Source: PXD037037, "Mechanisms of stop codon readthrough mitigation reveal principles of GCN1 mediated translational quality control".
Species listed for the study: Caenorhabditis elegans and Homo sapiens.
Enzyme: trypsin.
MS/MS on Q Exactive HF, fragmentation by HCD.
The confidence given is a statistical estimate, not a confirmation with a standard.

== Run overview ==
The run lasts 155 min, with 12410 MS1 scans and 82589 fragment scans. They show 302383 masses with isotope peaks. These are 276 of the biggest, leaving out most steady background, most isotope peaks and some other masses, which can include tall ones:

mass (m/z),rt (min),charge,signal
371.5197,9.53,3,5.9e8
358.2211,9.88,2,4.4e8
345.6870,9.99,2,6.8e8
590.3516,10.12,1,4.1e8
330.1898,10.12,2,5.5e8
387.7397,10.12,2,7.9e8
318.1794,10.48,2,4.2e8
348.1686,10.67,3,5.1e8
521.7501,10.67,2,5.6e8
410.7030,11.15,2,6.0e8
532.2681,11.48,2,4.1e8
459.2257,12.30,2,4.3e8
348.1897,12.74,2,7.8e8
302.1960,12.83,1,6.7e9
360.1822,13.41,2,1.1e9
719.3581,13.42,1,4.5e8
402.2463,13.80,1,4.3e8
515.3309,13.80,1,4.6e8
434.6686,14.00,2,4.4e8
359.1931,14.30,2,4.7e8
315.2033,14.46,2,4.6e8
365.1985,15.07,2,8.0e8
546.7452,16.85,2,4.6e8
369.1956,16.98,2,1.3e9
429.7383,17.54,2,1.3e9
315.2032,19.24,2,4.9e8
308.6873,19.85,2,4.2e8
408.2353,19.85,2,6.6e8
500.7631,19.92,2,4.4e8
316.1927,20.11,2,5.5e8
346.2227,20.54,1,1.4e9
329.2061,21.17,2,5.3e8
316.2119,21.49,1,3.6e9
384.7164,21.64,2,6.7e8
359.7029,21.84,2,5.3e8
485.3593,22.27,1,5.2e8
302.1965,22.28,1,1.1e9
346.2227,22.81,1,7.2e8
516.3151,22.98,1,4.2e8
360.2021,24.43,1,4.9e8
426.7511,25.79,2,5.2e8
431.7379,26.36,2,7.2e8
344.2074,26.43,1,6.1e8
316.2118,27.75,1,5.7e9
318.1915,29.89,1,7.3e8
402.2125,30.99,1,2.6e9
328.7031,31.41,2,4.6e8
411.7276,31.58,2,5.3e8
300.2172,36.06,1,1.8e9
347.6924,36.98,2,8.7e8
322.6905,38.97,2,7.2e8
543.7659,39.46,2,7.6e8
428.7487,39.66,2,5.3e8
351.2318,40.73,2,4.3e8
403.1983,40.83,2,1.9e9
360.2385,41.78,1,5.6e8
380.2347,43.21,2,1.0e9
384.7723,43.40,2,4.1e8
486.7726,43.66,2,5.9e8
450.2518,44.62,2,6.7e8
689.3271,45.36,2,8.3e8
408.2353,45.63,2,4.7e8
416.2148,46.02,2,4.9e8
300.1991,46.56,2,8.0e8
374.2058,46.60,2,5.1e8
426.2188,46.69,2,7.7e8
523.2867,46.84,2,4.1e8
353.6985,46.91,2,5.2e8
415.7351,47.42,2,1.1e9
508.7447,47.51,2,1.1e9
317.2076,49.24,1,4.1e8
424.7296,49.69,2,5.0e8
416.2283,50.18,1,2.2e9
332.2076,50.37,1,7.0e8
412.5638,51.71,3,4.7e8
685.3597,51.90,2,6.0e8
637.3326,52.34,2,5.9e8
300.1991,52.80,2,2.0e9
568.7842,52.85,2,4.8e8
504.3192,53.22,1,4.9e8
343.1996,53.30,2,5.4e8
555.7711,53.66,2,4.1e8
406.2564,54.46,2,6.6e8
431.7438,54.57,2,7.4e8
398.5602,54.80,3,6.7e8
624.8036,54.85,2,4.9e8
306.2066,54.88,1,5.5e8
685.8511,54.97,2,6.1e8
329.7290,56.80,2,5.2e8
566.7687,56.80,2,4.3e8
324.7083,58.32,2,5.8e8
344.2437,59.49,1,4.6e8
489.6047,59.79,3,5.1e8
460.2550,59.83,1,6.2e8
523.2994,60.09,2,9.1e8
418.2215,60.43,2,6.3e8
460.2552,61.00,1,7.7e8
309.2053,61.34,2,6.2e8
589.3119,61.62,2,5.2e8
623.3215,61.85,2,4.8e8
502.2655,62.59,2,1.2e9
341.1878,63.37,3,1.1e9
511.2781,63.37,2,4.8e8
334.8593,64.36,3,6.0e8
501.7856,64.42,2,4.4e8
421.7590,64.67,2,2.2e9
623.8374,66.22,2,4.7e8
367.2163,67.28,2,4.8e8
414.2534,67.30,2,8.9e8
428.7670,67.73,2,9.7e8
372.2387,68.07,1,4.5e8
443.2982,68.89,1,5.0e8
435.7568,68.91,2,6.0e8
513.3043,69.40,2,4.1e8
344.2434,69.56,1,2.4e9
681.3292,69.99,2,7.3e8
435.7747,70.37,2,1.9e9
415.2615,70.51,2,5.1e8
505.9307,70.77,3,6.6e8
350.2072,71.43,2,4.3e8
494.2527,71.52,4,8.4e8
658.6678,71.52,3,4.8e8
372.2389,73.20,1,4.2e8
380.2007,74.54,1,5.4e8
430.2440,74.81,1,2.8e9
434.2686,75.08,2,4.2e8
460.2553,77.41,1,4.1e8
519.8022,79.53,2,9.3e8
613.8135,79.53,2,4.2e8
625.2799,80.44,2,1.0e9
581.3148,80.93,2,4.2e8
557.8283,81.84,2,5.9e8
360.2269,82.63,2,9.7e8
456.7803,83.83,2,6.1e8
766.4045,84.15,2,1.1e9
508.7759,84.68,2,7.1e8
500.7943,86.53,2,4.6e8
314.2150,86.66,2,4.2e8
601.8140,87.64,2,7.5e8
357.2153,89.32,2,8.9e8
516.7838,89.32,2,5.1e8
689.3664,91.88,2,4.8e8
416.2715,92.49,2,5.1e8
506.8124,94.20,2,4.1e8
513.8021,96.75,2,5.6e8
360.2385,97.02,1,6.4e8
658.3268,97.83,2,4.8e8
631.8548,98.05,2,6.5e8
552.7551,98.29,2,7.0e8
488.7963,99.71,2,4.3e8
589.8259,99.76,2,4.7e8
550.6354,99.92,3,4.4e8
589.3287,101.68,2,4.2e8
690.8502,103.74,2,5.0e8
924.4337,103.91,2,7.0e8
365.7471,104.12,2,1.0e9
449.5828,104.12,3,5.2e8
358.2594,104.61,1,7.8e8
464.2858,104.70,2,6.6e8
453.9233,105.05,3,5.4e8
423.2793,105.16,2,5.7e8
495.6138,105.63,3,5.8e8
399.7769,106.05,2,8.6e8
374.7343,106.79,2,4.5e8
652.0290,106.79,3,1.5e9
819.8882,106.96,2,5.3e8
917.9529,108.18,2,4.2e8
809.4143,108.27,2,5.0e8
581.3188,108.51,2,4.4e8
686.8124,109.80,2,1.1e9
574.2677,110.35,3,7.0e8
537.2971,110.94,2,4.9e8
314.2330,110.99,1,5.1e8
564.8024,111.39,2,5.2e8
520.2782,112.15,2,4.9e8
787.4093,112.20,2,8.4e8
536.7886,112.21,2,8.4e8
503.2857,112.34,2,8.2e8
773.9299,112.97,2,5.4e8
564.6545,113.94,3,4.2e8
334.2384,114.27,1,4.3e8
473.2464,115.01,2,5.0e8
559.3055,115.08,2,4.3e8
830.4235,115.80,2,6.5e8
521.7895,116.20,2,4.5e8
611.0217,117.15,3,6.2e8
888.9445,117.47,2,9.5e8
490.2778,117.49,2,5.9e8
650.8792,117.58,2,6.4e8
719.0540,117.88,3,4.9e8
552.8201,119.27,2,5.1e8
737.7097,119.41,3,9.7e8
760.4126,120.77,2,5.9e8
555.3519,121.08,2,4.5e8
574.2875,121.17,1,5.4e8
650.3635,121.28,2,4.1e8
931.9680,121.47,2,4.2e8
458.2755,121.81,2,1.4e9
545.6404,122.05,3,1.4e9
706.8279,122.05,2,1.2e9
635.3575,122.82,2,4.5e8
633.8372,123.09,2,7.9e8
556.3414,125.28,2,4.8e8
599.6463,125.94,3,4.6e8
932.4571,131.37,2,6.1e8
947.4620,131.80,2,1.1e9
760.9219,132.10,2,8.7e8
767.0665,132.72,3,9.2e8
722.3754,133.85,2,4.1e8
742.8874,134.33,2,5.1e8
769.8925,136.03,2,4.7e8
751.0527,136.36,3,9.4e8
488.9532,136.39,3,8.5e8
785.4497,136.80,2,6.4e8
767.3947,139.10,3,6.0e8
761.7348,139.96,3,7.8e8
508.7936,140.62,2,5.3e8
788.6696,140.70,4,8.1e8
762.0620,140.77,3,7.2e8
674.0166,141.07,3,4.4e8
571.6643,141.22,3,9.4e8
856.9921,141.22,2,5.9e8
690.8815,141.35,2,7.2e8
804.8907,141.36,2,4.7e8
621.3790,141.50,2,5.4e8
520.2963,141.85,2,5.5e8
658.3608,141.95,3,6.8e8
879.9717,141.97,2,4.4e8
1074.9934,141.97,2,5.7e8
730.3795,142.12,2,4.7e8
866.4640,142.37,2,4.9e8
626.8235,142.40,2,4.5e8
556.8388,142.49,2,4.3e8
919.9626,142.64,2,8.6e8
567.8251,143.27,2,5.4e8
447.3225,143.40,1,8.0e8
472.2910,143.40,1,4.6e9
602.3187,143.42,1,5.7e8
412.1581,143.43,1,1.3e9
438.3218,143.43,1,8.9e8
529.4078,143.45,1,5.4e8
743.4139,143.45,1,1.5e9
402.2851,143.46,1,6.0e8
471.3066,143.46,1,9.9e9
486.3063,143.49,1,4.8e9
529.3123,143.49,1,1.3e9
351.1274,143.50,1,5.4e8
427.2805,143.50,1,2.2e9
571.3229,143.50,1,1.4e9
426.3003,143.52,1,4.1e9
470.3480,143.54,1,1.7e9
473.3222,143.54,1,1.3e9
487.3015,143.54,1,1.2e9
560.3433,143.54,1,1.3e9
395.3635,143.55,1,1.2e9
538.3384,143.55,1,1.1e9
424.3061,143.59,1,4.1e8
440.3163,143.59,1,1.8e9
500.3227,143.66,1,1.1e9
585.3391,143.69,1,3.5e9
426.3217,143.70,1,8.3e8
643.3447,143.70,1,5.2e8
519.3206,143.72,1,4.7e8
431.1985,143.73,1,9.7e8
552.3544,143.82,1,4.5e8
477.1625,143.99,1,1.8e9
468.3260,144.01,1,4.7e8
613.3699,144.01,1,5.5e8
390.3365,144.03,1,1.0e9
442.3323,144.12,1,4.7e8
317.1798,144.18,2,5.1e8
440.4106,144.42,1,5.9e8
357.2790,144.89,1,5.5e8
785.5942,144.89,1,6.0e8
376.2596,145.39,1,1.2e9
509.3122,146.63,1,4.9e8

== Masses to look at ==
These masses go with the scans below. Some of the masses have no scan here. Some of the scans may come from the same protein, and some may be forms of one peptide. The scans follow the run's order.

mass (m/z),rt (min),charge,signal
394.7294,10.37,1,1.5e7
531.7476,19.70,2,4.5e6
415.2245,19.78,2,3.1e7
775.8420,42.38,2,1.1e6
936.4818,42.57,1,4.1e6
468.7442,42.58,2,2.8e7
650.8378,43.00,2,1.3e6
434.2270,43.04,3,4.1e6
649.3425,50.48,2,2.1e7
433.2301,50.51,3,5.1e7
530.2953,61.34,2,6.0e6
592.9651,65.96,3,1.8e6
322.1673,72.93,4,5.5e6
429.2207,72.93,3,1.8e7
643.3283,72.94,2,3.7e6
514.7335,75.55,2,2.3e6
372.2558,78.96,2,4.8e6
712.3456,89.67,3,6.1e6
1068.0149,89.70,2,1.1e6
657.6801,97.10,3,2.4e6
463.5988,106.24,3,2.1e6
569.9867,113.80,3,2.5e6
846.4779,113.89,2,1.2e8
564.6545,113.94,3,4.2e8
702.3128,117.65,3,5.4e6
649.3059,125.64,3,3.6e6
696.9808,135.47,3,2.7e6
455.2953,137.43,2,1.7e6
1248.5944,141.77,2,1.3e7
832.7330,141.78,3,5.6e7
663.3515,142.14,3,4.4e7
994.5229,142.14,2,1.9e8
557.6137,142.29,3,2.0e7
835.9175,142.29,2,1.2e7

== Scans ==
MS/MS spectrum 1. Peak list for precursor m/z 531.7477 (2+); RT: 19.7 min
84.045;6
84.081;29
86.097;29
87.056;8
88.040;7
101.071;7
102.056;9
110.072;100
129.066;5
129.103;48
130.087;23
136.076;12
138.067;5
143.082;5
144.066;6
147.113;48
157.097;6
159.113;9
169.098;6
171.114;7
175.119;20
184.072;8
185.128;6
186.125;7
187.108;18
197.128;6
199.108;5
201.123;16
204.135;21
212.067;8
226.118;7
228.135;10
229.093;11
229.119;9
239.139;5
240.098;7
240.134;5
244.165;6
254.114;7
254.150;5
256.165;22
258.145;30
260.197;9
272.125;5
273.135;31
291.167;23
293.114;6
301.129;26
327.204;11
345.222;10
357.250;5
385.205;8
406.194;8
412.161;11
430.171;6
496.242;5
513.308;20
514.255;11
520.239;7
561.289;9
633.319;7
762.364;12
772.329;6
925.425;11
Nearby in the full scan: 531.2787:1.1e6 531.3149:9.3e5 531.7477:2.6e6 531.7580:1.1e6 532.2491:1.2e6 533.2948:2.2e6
Peptide: HYELNDSGK
Certainty: 99%
Other contenders: none
Protein: Endonuclease/exonuclease/phosphatase family protein (C01B10.3, Q17543)
Ions assigned:
110.072  immonium H
147.113  y1
129.103  y1-H2O
273.135  a2
86.097  immonium L/I
84.081  immonium K-NH3
301.129  b2
291.167  y3
130.087  y1-NH3
204.135  y2
187.108  y2-NH3
762.364  y7
136.076  immonium Y
412.161  b3-H2O
925.425  y8
228.135  LN internal
102.056  immonium E
406.194  y4
87.056  immonium N
88.040  immonium D
520.239  y5
186.125  y2-H2O
633.319  y6
293.114  YE internal
84.045  immonium E-H2O
430.171  b3
772.329  b6

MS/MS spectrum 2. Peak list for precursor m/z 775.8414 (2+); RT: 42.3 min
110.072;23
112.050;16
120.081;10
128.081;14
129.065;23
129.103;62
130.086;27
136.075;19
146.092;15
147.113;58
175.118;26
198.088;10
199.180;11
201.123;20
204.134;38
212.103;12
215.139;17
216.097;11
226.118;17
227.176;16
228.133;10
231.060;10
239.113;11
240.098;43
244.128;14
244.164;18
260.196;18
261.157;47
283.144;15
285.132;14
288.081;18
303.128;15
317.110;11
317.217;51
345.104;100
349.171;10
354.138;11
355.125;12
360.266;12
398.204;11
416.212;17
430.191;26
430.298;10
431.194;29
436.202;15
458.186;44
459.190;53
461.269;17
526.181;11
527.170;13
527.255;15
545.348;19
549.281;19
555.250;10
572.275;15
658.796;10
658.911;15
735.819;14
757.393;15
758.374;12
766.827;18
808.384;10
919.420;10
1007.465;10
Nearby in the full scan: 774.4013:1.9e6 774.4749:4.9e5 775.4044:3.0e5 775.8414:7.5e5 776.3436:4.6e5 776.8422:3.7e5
Peptide: QQDGDAQW(diox)ETVNK
Certainty: 40%
Other contenders: none
Protein: Clathrin light chain (clic-1, P90961), if the peptide is right
Ions assigned:
129.103  y1-H2O
147.113  y1
261.157  y2
240.098  b2-NH3
130.086  y1-NH3
288.081  DGD internal
766.827  prec-H2O^2+
461.269  y4
244.128  y2-NH3
527.170  b5-NH3
355.125  b3-NH3
239.113  b2-H2O
526.181  b5-H2O
354.138  b3-H2O
808.384  y6
919.420  y7-NH3
1007.465  y8

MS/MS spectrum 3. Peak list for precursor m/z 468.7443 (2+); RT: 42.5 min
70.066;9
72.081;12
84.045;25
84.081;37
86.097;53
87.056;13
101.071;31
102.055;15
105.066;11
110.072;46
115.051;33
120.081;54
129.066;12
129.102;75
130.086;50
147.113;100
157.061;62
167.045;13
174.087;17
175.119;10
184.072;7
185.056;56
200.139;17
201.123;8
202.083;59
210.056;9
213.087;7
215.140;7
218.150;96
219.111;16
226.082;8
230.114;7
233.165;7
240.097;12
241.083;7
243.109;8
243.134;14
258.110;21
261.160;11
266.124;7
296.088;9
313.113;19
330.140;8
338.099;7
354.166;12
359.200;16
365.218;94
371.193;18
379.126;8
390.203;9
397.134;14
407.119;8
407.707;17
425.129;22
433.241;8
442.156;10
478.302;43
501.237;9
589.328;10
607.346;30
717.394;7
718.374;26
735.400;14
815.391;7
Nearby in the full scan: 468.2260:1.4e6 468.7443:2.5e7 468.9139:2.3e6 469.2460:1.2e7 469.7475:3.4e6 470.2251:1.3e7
Peptide: SNQELFAK
Certainty: 99%
Other contenders: none
Protein: Clathrin light chain (clic-1, P90961)
Ions assigned:
147.113  y1
218.150  y2
365.218  y3
129.102  y1-H2O
202.083  b2
185.056  b2-NH3
120.081  immonium F
86.097  immonium L/I
130.086  y1-NH3
478.302  y4
84.081  immonium K-NH3
101.071  immonium Q
607.346  y5
718.374  y6-NH3
84.045  immonium E-H2O
258.110  QE internal
313.113  b3-NH3
371.193  QEL internal
200.139  y2-H2O
174.087  a2
359.200  y6-H2O^2+
219.111  FA internal
102.055  immonium E
243.134  EL internal
735.400  y6
87.056  immonium N
240.097  QE-H2O internal
261.160  LF internal
589.328  y5-H2O
442.156  b4-NH3
390.203  ELF internal
243.109  NQ internal
330.140  b3
201.123  y2-NH3
717.394  y6-H2O
233.165  LF-CO internal
230.114  QE-CO internal
184.072  b2-H2O
215.140  EL-CO internal

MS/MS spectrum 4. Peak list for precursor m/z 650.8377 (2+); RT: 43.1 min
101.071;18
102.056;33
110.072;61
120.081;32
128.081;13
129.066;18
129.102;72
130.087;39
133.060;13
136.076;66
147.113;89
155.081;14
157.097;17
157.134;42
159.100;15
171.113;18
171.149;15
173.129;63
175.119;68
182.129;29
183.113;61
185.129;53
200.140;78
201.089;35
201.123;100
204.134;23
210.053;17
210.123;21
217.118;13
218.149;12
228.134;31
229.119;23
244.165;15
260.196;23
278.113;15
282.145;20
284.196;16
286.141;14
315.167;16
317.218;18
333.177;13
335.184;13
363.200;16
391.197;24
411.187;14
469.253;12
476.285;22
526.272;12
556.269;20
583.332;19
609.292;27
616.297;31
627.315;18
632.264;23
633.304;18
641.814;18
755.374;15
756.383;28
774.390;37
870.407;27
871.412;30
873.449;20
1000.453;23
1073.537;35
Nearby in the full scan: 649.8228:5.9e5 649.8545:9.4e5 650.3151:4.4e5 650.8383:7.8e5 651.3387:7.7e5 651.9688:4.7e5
Peptide: QVAEVFTGHQGK
Certainty: 99%
Other contenders: none
Protein: ATP synthase subunit beta, mitochondrial (atp-2, P46561)
Ions assigned:
147.113  y1
200.140  a2
129.102  y1-H2O
110.072  immonium H
130.087  y1-NH3
774.390  y7
1073.537  y10
102.056  immonium E
120.081  immonium F
228.134  b2
756.383  y7-H2O
204.134  y2
210.123  b2-H2O
873.449  y8
282.145  b3-NH3
627.315  y6
101.071  a1
315.167  y3-NH3
411.187  b4-NH3
526.272  y5
469.253  y4

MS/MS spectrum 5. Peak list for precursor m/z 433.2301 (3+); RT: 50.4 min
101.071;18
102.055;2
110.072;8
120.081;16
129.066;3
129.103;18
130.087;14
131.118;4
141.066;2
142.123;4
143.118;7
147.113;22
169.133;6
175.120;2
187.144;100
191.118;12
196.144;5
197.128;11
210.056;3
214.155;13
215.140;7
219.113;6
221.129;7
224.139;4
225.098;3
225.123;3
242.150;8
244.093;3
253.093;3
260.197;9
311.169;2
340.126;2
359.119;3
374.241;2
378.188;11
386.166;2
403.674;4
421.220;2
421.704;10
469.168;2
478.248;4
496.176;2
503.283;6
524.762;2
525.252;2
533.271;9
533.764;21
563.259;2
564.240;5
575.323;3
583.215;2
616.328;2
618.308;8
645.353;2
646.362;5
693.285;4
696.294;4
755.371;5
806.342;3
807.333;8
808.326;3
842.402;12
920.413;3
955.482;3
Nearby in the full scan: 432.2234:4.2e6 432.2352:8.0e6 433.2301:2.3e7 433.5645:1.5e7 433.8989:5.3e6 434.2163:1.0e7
Peptide: TLQLSHDENLK
Certainty: 99%
Other contenders: none
Protein: Clathrin light chain (clic-1, P90961)
Ions assigned:
187.144  a2
147.113  y1
533.764  y9-NH3^2+
101.071  immonium Q
129.103  y1-H2O
130.087  y1-NH3
214.155  LQ-CO internal
842.402  y7
378.188  y6^2+
197.128  b2-H2O
421.704  y7^2+
533.271  y9-H2O^2+
260.197  y2
618.308  y5
242.150  LQ internal
110.072  immonium H
215.140  b2
503.283  y4
755.371  y6
478.248  y8^2+
225.098  SH internal
955.482  y8
359.119  DEN internal
253.093  HD internal
244.093  EN internal
374.241  y3
469.168  SHDE internal
340.126  SHD internal
102.055  immonium E
496.176  HDEN internal

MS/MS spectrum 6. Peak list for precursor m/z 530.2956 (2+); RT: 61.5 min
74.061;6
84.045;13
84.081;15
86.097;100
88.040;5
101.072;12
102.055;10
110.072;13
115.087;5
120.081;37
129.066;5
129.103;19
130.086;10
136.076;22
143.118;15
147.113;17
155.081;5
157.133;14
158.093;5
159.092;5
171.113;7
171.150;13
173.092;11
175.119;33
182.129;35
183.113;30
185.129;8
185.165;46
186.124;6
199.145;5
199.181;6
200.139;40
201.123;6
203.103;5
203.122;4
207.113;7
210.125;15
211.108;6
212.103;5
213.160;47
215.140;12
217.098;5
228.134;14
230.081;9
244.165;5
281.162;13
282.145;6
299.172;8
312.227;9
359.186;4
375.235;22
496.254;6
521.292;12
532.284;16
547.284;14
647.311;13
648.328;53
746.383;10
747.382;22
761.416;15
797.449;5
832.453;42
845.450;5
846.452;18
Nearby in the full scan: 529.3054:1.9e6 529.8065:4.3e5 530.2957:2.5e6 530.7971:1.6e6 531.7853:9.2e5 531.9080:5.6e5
Peptide: QVAITGDISR
Certainty: 99%
Other contenders: none
Protein: Endonuclease/exonuclease/phosphatase family protein (C01B10.3, Q17543)
Ions assigned:
86.097  immonium L/I
648.328  y6
832.453  y8
200.139  a2
175.119  y1
183.113  IS-H2O internal
375.235  y3
210.125  b2-H2O
761.416  y7
143.118  VA-CO internal
547.284  y5
157.133  AI-CO internal
228.134  b2
84.045  immonium Q-NH3
281.162  b3-H2O
521.292  prec-H2O^2+
101.072  a1
215.140  IT internal
299.172  b3
185.129  AI internal
171.113  VA internal
211.108  b2-NH3
282.145  b3-NH3
74.061  immonium T
201.123  IS internal
88.040  immonium D
158.093  y1-NH3

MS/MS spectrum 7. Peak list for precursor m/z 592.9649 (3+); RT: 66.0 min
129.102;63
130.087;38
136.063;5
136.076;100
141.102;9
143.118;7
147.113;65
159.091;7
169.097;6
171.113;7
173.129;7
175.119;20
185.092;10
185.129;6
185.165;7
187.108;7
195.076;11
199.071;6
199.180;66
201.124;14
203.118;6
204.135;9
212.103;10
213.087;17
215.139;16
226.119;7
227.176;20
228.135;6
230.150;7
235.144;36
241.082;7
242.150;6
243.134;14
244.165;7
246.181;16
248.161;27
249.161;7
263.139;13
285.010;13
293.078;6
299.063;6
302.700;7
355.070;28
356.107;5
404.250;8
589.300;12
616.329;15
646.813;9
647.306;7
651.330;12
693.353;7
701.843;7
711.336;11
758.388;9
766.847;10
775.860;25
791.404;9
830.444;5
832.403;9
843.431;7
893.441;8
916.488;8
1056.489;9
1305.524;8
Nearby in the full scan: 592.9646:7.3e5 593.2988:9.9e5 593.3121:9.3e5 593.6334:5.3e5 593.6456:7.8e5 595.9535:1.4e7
Peptide: LLEEDNFQERQEVK
Certainty: 99%
Other contenders: none
Protein: Neuroendocrine protein 7B2 (sbt-1, Q9XTY3)
Ions assigned:
199.180  a2
147.113  y1
129.102  y1-H2O
130.087  y1-NH3
775.860  y12^2+
227.176  b2
246.181  y2
589.300  y9^2+
711.336  y11^2+
766.847  y12-H2O^2+
832.403  y13^2+
646.813  y10^2+
916.488  y7
701.843  b11^2+

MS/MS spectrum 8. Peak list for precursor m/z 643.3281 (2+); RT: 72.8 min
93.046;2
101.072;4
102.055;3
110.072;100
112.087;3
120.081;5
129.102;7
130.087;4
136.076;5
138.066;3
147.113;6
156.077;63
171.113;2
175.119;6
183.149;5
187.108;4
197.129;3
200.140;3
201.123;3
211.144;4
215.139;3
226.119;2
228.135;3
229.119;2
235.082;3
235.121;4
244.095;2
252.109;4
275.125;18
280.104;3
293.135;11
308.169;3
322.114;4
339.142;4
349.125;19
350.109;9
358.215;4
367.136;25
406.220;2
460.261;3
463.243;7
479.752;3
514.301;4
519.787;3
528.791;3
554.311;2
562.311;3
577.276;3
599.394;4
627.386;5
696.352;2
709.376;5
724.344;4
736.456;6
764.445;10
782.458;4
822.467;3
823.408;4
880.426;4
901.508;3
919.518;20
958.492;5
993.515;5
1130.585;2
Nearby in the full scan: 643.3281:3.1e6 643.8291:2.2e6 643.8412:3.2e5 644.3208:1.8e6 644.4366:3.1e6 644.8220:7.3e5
Peptide: DNHPLFVGLHH
Certainty: 99%
Other contenders: none
Protein: Serpin domain-containing protein (srp-7, A9Z1L1)
Ions assigned:
110.072  immonium H
156.077  y1
367.136  b3
919.518  y8
349.125  b3-H2O
275.125  y2-H2O
293.135  y2
350.109  b3-NH3
463.243  y4
709.376  y6
120.081  immonium F
183.149  PL-CO internal
627.386  PLFVGL internal
993.515  b9
358.215  PLF internal
339.142  a3
211.144  PL internal
252.109  NH internal
514.301  PLFVG internal
880.426  b8
823.408  b7
724.344  b6
235.121  HP internal
562.311  y5
460.261  y8^2+
528.791  y9^2+
822.467  y7
577.276  b5
138.066  y1-H2O
171.113  GL internal
696.352  a6
406.220  y3
1130.585  b10

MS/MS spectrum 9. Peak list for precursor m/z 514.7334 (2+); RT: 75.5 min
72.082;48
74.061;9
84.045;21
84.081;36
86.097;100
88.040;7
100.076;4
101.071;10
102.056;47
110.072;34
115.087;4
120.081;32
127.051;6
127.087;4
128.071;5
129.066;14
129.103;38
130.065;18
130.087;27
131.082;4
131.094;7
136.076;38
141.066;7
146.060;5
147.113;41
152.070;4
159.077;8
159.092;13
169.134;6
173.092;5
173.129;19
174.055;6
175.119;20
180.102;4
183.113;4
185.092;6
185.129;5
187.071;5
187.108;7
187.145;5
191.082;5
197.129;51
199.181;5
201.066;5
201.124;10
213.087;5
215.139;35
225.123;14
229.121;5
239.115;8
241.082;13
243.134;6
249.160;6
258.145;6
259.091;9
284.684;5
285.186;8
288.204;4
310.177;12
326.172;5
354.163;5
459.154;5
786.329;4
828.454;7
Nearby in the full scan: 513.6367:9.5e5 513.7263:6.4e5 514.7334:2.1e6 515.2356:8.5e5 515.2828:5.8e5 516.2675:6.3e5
Peptide: unknown

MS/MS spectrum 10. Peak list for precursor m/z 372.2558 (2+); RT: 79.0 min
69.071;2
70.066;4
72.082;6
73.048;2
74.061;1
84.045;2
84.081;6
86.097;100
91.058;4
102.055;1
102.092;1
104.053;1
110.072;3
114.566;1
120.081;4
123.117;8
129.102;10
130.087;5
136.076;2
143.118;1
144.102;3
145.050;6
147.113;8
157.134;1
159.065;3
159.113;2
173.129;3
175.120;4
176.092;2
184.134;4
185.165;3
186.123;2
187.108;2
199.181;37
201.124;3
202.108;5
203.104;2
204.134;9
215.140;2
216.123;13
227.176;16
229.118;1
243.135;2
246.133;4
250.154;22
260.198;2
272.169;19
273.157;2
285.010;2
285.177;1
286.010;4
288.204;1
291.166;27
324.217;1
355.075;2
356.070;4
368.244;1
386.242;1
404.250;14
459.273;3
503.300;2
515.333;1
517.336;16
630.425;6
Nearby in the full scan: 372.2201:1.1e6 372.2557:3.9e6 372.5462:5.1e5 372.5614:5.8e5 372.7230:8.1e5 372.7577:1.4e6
Peptide: ILILSGK
Certainty: 95%
Other contenders: none
Protein: Cytosolic Fe-S cluster assembly factor NUBP1 homolog (nubp-1, Q93459)
Ions assigned:
86.097  immonium L/I
199.181  a2
291.166  y3
517.336  y5
227.176  b2
404.250  y4
129.102  y1-H2O
204.134  y2
147.113  y1
84.081  immonium K-NH3
630.425  y6
130.087  y1-NH3
201.124  LS internal
173.129  LS-CO internal
186.123  y2-H2O
273.157  y3-H2O
187.108  y2-NH3
386.242  y4-H2O

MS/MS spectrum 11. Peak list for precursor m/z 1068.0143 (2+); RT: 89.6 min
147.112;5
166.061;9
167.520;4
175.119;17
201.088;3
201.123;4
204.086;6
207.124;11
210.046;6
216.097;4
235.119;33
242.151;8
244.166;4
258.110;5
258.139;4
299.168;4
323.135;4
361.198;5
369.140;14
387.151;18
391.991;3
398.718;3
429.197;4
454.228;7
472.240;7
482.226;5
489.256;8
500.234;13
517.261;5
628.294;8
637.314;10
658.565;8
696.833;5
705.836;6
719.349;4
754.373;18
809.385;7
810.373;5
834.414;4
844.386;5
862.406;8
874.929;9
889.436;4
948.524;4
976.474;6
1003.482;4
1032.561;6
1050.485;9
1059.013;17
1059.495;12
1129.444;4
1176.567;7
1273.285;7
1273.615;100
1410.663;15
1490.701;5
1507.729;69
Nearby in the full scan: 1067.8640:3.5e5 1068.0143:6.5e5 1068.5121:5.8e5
Peptide: EAADLQPHPAESGITEQWR
Certainty: 99%
Other contenders: none
Protein: F-actin-capping protein subunit alpha (cap-1, P34685)
Ions assigned:
1273.615  y11
1507.729  y13
235.119  PH internal
387.151  b4
754.373  y13^2+
175.119  y1
1059.013  prec-H2O^2+
1410.663  y12
369.140  b4-H2O
500.234  b5
1059.495  prec-NH3^2+
207.124  PH-CO internal
637.314  y11^2+
874.929  y15^2+
628.294  b6
242.151  LQ internal
489.256  y3
862.406  b8
472.240  a5
809.385  y14-H2O^2+
454.228  DLQP internal
1176.567  y10
976.474  y8
705.836  y12^2+
258.110  EQ internal
696.833  y12-H2O^2+
482.226  b5-H2O
844.386  b8-H2O
1490.701  y13-NH3
361.198  y2
889.436  y7
1003.482  y18^2+
719.349  y5
834.414  a8
201.088  b2

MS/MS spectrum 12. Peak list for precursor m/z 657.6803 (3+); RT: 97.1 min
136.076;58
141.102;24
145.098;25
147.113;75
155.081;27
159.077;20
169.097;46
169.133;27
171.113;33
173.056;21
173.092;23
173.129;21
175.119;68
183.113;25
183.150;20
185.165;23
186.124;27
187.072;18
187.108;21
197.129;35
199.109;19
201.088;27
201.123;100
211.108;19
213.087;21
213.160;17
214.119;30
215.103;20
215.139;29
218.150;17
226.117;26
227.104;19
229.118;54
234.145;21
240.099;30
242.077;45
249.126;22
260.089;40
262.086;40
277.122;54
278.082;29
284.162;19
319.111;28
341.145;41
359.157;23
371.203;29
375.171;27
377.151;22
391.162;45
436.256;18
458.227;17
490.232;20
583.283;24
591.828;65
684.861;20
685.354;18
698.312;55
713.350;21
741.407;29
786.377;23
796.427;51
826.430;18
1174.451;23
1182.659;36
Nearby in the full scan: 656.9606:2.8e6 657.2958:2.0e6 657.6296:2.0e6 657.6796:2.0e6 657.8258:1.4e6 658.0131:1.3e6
Peptide: IM(diox)NVIGEPIDERGPIASK
Certainty: 40%
Other contenders: none
Protein: ATP synthase subunit beta, mitochondrial (atp-2, P46561), if the peptide is right
Ions assigned:
201.123  y4-NH3^2+
147.113  y1
591.828  y11^2+
277.122  b2
391.162  b3
1182.659  y11
741.407  y14^2+
249.126  a2
377.151  M(diox)NV internal
234.145  y2
684.861  y13^2+
490.232  b4

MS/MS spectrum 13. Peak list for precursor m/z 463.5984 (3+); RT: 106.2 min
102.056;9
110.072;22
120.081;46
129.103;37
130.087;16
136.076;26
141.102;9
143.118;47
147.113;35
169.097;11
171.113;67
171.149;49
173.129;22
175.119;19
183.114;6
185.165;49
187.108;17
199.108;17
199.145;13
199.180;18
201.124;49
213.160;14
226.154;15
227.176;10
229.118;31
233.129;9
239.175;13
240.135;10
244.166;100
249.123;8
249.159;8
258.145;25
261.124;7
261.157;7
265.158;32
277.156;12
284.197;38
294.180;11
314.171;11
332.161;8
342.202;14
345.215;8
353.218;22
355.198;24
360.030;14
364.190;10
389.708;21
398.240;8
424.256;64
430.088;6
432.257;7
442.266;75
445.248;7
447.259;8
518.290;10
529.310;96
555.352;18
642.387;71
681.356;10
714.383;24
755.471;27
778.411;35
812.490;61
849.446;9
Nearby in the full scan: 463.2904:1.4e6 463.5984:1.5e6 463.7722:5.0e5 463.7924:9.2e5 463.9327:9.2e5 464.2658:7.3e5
Peptide: VVDLLAPYAK(cm)GGK
Certainty: 75%
Other contenders: none
Protein: ATP synthase subunit beta, mitochondrial (atp-2, P46561) (or a close relative), if the peptide is right
Ions assigned:
171.149  a2
129.103  y1-H2O
778.411  y7
147.113  y1
136.076  immonium Y
389.708  y7^2+
187.108  y2-NH3
130.087  y1-NH3
199.145  b2
314.171  b3
681.356  y6
518.290  y5
849.446  y8
447.259  y4
261.157  y3

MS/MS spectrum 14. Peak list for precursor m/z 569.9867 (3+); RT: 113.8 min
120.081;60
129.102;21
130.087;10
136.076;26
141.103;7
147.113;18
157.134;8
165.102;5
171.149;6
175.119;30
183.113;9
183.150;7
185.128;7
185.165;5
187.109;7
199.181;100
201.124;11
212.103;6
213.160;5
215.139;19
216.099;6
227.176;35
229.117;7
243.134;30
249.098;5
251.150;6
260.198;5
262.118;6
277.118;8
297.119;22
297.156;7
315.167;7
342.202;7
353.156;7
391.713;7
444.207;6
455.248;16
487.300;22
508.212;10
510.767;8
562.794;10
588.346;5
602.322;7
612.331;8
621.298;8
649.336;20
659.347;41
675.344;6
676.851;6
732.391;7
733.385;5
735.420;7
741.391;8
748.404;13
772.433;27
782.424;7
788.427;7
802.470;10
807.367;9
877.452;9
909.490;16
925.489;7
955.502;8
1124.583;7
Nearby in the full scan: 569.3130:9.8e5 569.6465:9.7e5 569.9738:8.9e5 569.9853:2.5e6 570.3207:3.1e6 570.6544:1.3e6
Peptide: unidentified

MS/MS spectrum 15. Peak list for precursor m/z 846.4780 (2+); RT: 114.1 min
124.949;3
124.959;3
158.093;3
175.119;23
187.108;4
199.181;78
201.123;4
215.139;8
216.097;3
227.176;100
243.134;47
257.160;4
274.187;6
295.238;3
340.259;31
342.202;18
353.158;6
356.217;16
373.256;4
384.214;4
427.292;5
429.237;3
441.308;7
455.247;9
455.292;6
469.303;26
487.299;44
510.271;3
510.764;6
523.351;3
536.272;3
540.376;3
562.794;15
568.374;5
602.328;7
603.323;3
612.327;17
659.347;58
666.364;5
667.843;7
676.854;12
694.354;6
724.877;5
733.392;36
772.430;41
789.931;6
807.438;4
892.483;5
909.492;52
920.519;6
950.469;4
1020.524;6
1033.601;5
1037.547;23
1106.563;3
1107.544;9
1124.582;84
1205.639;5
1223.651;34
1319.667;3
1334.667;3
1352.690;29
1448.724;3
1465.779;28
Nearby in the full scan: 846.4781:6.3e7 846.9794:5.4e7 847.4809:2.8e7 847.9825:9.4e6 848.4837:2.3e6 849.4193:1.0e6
Peptide: LILEVSQHLGDNVVR
Certainty: 99%
Other contenders: none
Protein: ATP synthase subunit beta, mitochondrial (atp-2, P46561)
Ions assigned:
227.176  b2
1124.582  y10
199.181  a2
659.347  y6
909.492  y8
243.134  LE internal
487.299  y4
772.430  y7
733.392  y13^2+
1223.651  y11
340.259  b3
1352.690  y12
1465.779  y13
469.303  b4
1037.547  y9
175.119  y1
342.202  LEV internal
612.327  y11^2+
356.217  ILE internal
562.794  y10^2+
676.854  y12^2+
1107.544  y10-NH3
455.247  y8^2+
215.139  LE-CO internal
441.308  a4
602.328  y5
667.843  y12-H2O^2+
510.764  y9-NH3^2+
274.187  y2
1020.524  y9-NH3
353.158  SQH internal
920.519  b8
789.931  y14^2+
1033.601  b9
568.374  b5
724.877  y13-NH3^2+
373.256  y3
187.108  VS internal
257.160  y2-NH3
1106.563  y10-H2O
540.376  a5
216.097  SQ internal
429.237  LEVS internal
510.271  y9-H2O^2+
158.093  y1-NH3

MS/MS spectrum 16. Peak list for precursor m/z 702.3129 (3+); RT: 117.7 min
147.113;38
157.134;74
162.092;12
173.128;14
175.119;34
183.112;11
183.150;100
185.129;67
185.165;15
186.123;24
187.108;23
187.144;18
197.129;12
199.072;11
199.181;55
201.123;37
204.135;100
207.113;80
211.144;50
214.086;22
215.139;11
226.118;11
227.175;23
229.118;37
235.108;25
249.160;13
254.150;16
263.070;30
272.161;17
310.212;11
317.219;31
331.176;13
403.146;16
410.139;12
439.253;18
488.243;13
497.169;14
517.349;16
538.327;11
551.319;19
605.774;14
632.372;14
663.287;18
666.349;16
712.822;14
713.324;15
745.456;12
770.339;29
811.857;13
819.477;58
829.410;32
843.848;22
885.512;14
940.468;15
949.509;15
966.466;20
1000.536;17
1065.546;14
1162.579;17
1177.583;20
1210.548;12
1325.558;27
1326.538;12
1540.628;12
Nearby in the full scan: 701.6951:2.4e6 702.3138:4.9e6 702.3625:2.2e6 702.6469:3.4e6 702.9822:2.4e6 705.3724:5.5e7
Peptide: LASFM(ox)DVDDEHYDSFIGK
Certainty: 99%
Other contenders: none
Protein: Eukaryotic translation initiation factor 3 subunit L (eif-3.L, Q95QW0)
Ions assigned:
204.135  y2
157.134  a2
185.129  b2
147.113  y1
829.410  y7
317.219  y3
770.339  y13^2+
1325.558  y11
186.123  y2-H2O
187.108  y2-NH3
843.848  y14^2+
966.466  y8
551.319  y5
663.287  y11^2+
272.161  b3
254.150  b3-H2O
666.349  y6
713.324  y12^2+ M+1
605.774  y10^2+
712.822  y12^2+
497.169  SFM(ox)D internal
811.857  y14-CH4SO^2+
1210.548  y10
410.139  FM(ox)D internal

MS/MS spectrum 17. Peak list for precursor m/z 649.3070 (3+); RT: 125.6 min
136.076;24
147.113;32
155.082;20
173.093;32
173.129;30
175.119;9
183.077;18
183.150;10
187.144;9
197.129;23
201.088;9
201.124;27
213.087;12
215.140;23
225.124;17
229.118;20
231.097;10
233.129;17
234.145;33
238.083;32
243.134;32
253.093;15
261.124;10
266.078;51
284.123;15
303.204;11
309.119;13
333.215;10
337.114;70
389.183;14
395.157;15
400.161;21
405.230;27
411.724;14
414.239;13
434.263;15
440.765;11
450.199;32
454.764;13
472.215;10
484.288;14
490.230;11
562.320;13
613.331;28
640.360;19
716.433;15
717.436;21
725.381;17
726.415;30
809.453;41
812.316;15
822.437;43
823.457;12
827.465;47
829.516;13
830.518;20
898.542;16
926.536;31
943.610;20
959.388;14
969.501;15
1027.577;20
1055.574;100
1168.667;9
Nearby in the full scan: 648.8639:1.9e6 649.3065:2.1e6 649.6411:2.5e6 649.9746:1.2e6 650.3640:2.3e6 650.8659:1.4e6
Peptide: EATEFDHFFPYQTVSK
Certainty: 99%
Other contenders: none
Protein: Protein let-653 (let-653, Q27394)
Ions assigned:
822.437  y7
234.145  y2
147.113  y1
173.093  a2
136.076  immonium Y
400.161  FDH internal
183.077  b2-H2O
725.381  y6
812.316  b7-H2O
969.501  y8
284.123  b3-H2O
434.263  y4
959.388  b8-H2O
411.724  y7^2+
389.183  PYQ internal
562.320  y5
490.230  PYQT internal
333.215  y3
201.088  b2

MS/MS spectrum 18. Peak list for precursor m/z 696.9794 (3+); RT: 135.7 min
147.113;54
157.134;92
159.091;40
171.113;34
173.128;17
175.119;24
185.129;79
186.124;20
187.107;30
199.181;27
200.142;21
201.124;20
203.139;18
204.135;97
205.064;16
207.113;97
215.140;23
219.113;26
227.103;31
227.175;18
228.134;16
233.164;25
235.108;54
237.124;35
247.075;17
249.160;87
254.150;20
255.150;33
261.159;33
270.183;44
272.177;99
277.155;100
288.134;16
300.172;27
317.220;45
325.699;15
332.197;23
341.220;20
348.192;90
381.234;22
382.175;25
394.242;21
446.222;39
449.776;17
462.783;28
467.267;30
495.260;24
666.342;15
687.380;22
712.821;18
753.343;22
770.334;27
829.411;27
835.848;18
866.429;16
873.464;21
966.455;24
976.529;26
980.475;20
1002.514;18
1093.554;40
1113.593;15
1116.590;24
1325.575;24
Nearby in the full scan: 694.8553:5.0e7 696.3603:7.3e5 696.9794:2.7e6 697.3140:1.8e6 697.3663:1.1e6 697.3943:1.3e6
Compared with scan 16, this peptide measures about 16.00 Da lighter. Recurring here: scan 16's y1, y2, y3, y6, y7, y11, y12^2+ and y13^2+. Moved by the same mass, divided by the ion's charge: that scan's y14^2+ to 835.848.
Peptide: LASFMDVDDEHYDSFIGK
Certainty: 99%
Other contenders: none
Protein: Eukaryotic translation initiation factor 3 subunit L (eif-3.L, Q95QW0)
Ions assigned:
204.135  y2
157.134  a2
348.192  SFI internal
185.129  b2
147.113  y1
317.220  y3
187.107  y2-NH3
770.334  y13^2+
829.411  y7
1325.575  y11
254.150  b3-H2O
186.124  y2-H2O
712.821  y12^2+
835.848  y14^2+
666.342  y6

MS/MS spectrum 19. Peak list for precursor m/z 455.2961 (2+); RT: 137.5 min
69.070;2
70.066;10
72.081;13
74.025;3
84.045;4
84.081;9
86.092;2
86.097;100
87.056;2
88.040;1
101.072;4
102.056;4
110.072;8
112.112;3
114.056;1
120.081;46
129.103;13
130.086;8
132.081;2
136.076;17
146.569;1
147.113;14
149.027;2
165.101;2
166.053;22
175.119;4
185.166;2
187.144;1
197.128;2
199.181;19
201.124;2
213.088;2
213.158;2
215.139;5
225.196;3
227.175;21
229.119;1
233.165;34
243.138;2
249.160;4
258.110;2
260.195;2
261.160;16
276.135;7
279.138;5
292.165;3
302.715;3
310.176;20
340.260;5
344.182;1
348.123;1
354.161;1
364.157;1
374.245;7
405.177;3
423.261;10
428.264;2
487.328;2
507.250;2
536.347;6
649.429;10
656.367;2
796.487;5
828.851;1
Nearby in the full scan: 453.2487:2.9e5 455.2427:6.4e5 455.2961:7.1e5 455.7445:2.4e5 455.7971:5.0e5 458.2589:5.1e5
Peptide: IFILLYK
Certainty: 65%
Other contenders: LFIILYK [35%]
Leucine and isoleucine cannot be told apart here.
Protein: Eukaryotic translation initiation factor 3 subunit L (eif-3.L, Q95QW0)
Ions assigned under the best match:
86.097  immonium L/I
120.081  immonium F
233.165  a2
227.175  IL internal
310.176  y2
199.181  IL-CO internal
136.076  immonium Y
261.160  b2
147.113  y1
129.103  y1-H2O
423.261  y3
649.429  y5
84.081  immonium K-NH3
130.086  y1-NH3
374.245  b3
536.347  y4
340.260  ILL internal
292.165  y2-H2O
487.328  b4

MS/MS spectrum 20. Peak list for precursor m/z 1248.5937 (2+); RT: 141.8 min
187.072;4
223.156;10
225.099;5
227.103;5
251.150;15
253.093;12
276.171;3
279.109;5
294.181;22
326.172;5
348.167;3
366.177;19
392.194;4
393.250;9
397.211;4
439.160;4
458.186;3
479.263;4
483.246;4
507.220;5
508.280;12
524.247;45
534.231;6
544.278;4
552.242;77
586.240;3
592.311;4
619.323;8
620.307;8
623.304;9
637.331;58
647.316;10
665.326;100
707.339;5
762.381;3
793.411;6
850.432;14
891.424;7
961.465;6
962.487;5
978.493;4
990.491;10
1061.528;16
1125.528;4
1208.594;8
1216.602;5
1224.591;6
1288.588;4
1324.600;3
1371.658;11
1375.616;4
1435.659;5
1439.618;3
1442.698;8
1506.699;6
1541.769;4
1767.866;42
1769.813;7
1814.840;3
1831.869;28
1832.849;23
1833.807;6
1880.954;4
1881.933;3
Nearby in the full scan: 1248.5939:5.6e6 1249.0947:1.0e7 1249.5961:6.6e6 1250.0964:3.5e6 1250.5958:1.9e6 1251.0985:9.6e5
Peptide: GELDHLPEVAFYM(ox)QGGIDDVFK
Certainty: 99%
Other contenders: none
Protein: ATP synthase subunit beta, mitochondrial (atp-2, P46561)
Ions assigned:
665.326  b6
552.242  b5
637.331  a6
524.247  a5
1767.866  y16-CH4SO
1831.869  y16
294.181  y2
366.177  LDH internal
1061.528  b10
251.150  HL internal
850.432  y8
508.280  y4
253.093  DH internal
1371.658  b12
990.491  b9
223.156  HL-CO internal
647.316  b6-H2O
623.304  y5
393.250  y3
1442.698  y13-CH4SO
1208.594  b11
891.424  b8
961.465  y9-NH3
1224.591  y11-CH4SO
793.411  y7
534.231  b5-H2O
1506.699  y13
1216.602  prec-CH4SO^2+
326.172  PEV internal
225.099  DH-CO internal
1435.659  y12
227.103  PE internal
707.339  PEVAFY internal
978.493  y9
479.263  LDHL internal
397.211  PEVA internal
544.278  PEVAF internal
1288.588  y11
1125.528  y10
1880.954  y17-CH4SO
187.072  b2
1541.769  y14-CH4SO
276.171  y2-H2O
1814.840  y16-NH3
762.381  b7

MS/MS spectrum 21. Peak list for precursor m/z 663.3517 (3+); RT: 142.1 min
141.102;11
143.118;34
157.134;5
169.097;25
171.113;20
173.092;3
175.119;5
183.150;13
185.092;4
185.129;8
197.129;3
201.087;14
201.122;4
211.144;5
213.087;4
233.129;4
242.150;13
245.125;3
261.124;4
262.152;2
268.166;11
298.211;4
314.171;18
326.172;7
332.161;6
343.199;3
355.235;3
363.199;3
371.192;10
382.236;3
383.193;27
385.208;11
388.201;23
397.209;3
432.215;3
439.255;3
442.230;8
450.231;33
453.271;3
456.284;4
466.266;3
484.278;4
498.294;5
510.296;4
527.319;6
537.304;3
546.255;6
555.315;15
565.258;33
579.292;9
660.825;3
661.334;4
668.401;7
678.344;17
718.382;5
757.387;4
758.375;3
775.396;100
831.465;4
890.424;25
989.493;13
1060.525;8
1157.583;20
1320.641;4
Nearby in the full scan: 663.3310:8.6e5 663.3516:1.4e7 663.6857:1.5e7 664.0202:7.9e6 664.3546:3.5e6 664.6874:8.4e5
Peptide: GIAELAIYPAVDPLDSTSR
Certainty: 85%
Other contenders: AIAELGIYPAVDPLDSTSR [10%]
The evidence is split between these peptides.
Protein: ATP synthase subunit beta, mitochondrial (atp-2, P46561)
Ions assigned under the best match:
775.396  y7
143.118  a2
565.258  y5
450.231  y4
383.193  PAVD internal
169.097  PA internal
890.424  y8
388.201  y7^2+
171.113  b2
1157.583  y11
314.171  IAE internal
678.344  y6
555.315  b6
201.087  AE internal
242.150  b3
989.493  y9
183.150  PL-CO internal
141.102  PA-CO internal
385.208  AELA internal
268.166  PAV internal
371.192  b4
579.292  y11^2+
1060.525  y10
185.129  IA internal
326.172  DPL internal
668.401  b7
527.319  a6
332.161  YPA internal
175.119  y1
211.144  PL internal
157.134  IA-CO internal
484.278  b5
261.124  YP internal
1320.641  y12
213.087  DP internal
831.465  b8
757.387  y7-H2O
456.284  a5
298.211  LAI internal
185.092  DP-CO internal
233.129  YP-CO internal
363.199  y3
660.825  y12^2+
758.375  y7-NH3
343.199  a4
466.266  b5-H2O
173.092  AE-CO internal
245.125  y2-NH3
537.304  b6-H2O
262.152  y2

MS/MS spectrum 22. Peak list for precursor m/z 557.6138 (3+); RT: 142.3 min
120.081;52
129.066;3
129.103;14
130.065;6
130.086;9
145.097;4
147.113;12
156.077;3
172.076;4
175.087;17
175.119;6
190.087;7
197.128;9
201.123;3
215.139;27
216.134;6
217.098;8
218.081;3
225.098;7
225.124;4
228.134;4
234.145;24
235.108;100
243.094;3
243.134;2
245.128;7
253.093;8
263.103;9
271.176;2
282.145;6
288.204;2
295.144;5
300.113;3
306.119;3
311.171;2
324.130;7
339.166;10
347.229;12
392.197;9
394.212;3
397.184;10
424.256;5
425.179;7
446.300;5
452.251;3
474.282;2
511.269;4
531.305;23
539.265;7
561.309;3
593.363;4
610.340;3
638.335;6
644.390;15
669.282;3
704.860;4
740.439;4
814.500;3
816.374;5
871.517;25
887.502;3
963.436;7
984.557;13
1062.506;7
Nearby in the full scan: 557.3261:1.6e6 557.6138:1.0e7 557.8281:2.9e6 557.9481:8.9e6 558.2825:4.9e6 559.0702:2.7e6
Peptide: DFTADHPFFFVLSK
Certainty: 99%
Other contenders: none
Protein: Serpin domain-containing protein (srp-7, A9Z1L1)
Ions assigned:
235.108  a2
120.081  immonium F
215.139  y4-NH3^2+
234.145  y2
129.103  y1-H2O
984.557  y8
147.113  y1
347.229  y3
130.086  y1-NH3
392.197  PFF internal
263.103  b2
253.093  DH internal
425.179  TADH internal
225.098  DH-CO internal
539.265  PFFF internal
245.128  PF internal
324.130  ADH internal
638.335  PFFFV internal
216.134  y2-H2O
295.144  FF internal
446.300  y4
740.439  y6
593.363  y5
704.860  y12^2+
887.502  y7
394.212  FFV internal
561.309  y9^2+
201.123  LS internal

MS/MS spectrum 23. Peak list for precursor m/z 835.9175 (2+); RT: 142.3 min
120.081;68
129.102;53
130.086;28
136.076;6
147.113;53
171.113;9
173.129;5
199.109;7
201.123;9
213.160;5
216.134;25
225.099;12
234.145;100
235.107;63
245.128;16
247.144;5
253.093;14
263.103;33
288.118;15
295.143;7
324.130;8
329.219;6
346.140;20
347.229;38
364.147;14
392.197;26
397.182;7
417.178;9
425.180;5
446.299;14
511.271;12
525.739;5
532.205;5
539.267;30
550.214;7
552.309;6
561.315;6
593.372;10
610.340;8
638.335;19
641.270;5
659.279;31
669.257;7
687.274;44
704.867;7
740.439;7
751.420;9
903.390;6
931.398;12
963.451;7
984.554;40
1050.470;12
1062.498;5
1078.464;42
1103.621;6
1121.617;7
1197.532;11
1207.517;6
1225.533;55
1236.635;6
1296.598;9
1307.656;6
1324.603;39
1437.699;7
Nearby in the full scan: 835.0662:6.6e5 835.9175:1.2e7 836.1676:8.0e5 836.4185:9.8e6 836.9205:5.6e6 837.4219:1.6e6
The same neutral mass as scan 22, in a different charge state and at about the same time. The peaks in common include that scan's y2, y3, y4, y5, y6, y8, y9^2+ and y12^2+.
Peptide: DFTADHPFFFVLSK
Certainty: 99%
Other contenders: none
Protein: Serpin domain-containing protein (srp-7, A9Z1L1)
Ions assigned:
234.145  y2
120.081  immonium F
235.107  a2
1225.533  b10
129.102  y1-H2O
147.113  y1
687.274  b6
1078.464  b9
984.554  y8
1324.603  b11
347.229  y3
263.103  b2
659.279  a6
539.267  PFFF internal
130.086  y1-NH3
392.197  PFF internal
216.134  y2-H2O
346.140  b3-H2O
638.335  PFFFV internal
245.128  PF internal
288.118  TAD internal
364.147  b3
446.299  y4
253.093  DH internal
225.099  DH-CO internal
931.398  b8
1050.470  a9
1197.532  a10
593.372  y5
751.420  PFFFVL internal
201.123  LS internal
1296.598  a11
417.178  b4-H2O
324.130  ADH internal
1437.699  b12
740.439  y6
704.867  y12^2+
550.214  b5
1121.617  y9
295.143  FF internal
669.257  b6-H2O
1207.517  b10-H2O
552.309  y9-H2O^2+
329.219  y3-H2O
561.315  y9^2+
1236.635  y10
425.180  TADH internal
532.205  b5-H2O
247.144  FV internal
213.160  VL internal
173.129  LS-CO internal

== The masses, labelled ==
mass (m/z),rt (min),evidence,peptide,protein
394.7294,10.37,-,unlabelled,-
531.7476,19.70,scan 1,HYELNDSGK,C01B10.3
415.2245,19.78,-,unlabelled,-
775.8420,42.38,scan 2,QQDGDAQW(diox)ETVNK (only a guess),"clic-1, if the peptide is right"
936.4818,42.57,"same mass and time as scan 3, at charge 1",SNQELFAK,clic-1
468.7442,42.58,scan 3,SNQELFAK,clic-1
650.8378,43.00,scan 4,QVAEVFTGHQGK,atp-2
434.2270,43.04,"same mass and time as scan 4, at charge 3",QVAEVFTGHQGK,atp-2
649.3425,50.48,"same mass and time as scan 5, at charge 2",TLQLSHDENLK,clic-1
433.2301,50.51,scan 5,TLQLSHDENLK,clic-1
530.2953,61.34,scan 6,QVAITGDISR,C01B10.3
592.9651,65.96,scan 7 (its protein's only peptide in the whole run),LLEEDNFQERQEVK,sbt-1 (rests on one peptide)
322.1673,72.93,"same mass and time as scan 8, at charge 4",DNHPLFVGLHH,srp-7
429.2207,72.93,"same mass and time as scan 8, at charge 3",DNHPLFVGLHH,srp-7
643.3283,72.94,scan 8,DNHPLFVGLHH,srp-7
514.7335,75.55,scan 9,unlabelled,-
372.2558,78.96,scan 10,ILILSGK,nubp-1
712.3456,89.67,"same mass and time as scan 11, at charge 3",EAADLQPHPAESGITEQWR,cap-1
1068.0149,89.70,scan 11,EAADLQPHPAESGITEQWR,cap-1
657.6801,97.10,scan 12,IM(diox)NVIGEPIDERGPIASK (only a guess),"atp-2, if the peptide is right"
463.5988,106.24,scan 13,VVDLLAPYAK(cm)GGK (uncertain),"atp-2 (or a close relative), if the peptide is right"
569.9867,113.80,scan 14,unlabelled,-
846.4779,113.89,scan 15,LILEVSQHLGDNVVR,atp-2
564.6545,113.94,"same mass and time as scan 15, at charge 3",LILEVSQHLGDNVVR,atp-2
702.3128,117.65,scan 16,LASFM(ox)DVDDEHYDSFIGK,eif-3.L
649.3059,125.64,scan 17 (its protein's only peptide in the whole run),EATEFDHFFPYQTVSK,let-653 (rests on one peptide)
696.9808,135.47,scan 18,LASFMDVDDEHYDSFIGK,eif-3.L
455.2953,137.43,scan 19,IFILLYK (I or L uncertain),eif-3.L
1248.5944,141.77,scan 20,GELDHLPEVAFYM(ox)QGGIDDVFK,atp-2
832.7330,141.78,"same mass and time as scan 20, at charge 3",GELDHLPEVAFYM(ox)QGGIDDVFK,atp-2
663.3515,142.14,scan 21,GIAELAIYPAVDPLDSTSR,atp-2
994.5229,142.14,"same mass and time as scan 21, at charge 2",GIAELAIYPAVDPLDSTSR,atp-2
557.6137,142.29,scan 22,DFTADHPFFFVLSK,srp-7
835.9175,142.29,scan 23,DFTADHPFFFVLSK,srp-7

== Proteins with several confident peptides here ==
- Scans 1 and 6: 2 peptides of Endonuclease/exonuclease/phosphatase family protein (C01B10.3, Q17543). These scans cover residues 7-16 and 333-341 of its 402 residues.
- Scans 3 and 5: 2 peptides of Clathrin light chain (clic-1, P90961). These scans cover residues 164-174 and 178-185 of its 226 residues. Scan 2 may belong here too.
- Scans 4, 15, 20 and 21: 4 peptides of ATP synthase subunit beta, mitochondrial (atp-2, P46561). These scans cover residues 104-118, 397-415, 478-489 and 506-527 of its 538 residues. Scans 12 and 13 may belong here too.
- Scans 8, 22 and 23: 2 peptides of Serpin domain-containing protein (srp-7, A9Z1L1). These scans cover residues 349-373 of its 373 residues.
- Scans 16, 18 and 19: 2 peptides of Eukaryotic translation initiation factor 3 subunit L (eif-3.L, Q95QW0). These scans cover residues 92-98 and 445-462 of its 537 residues.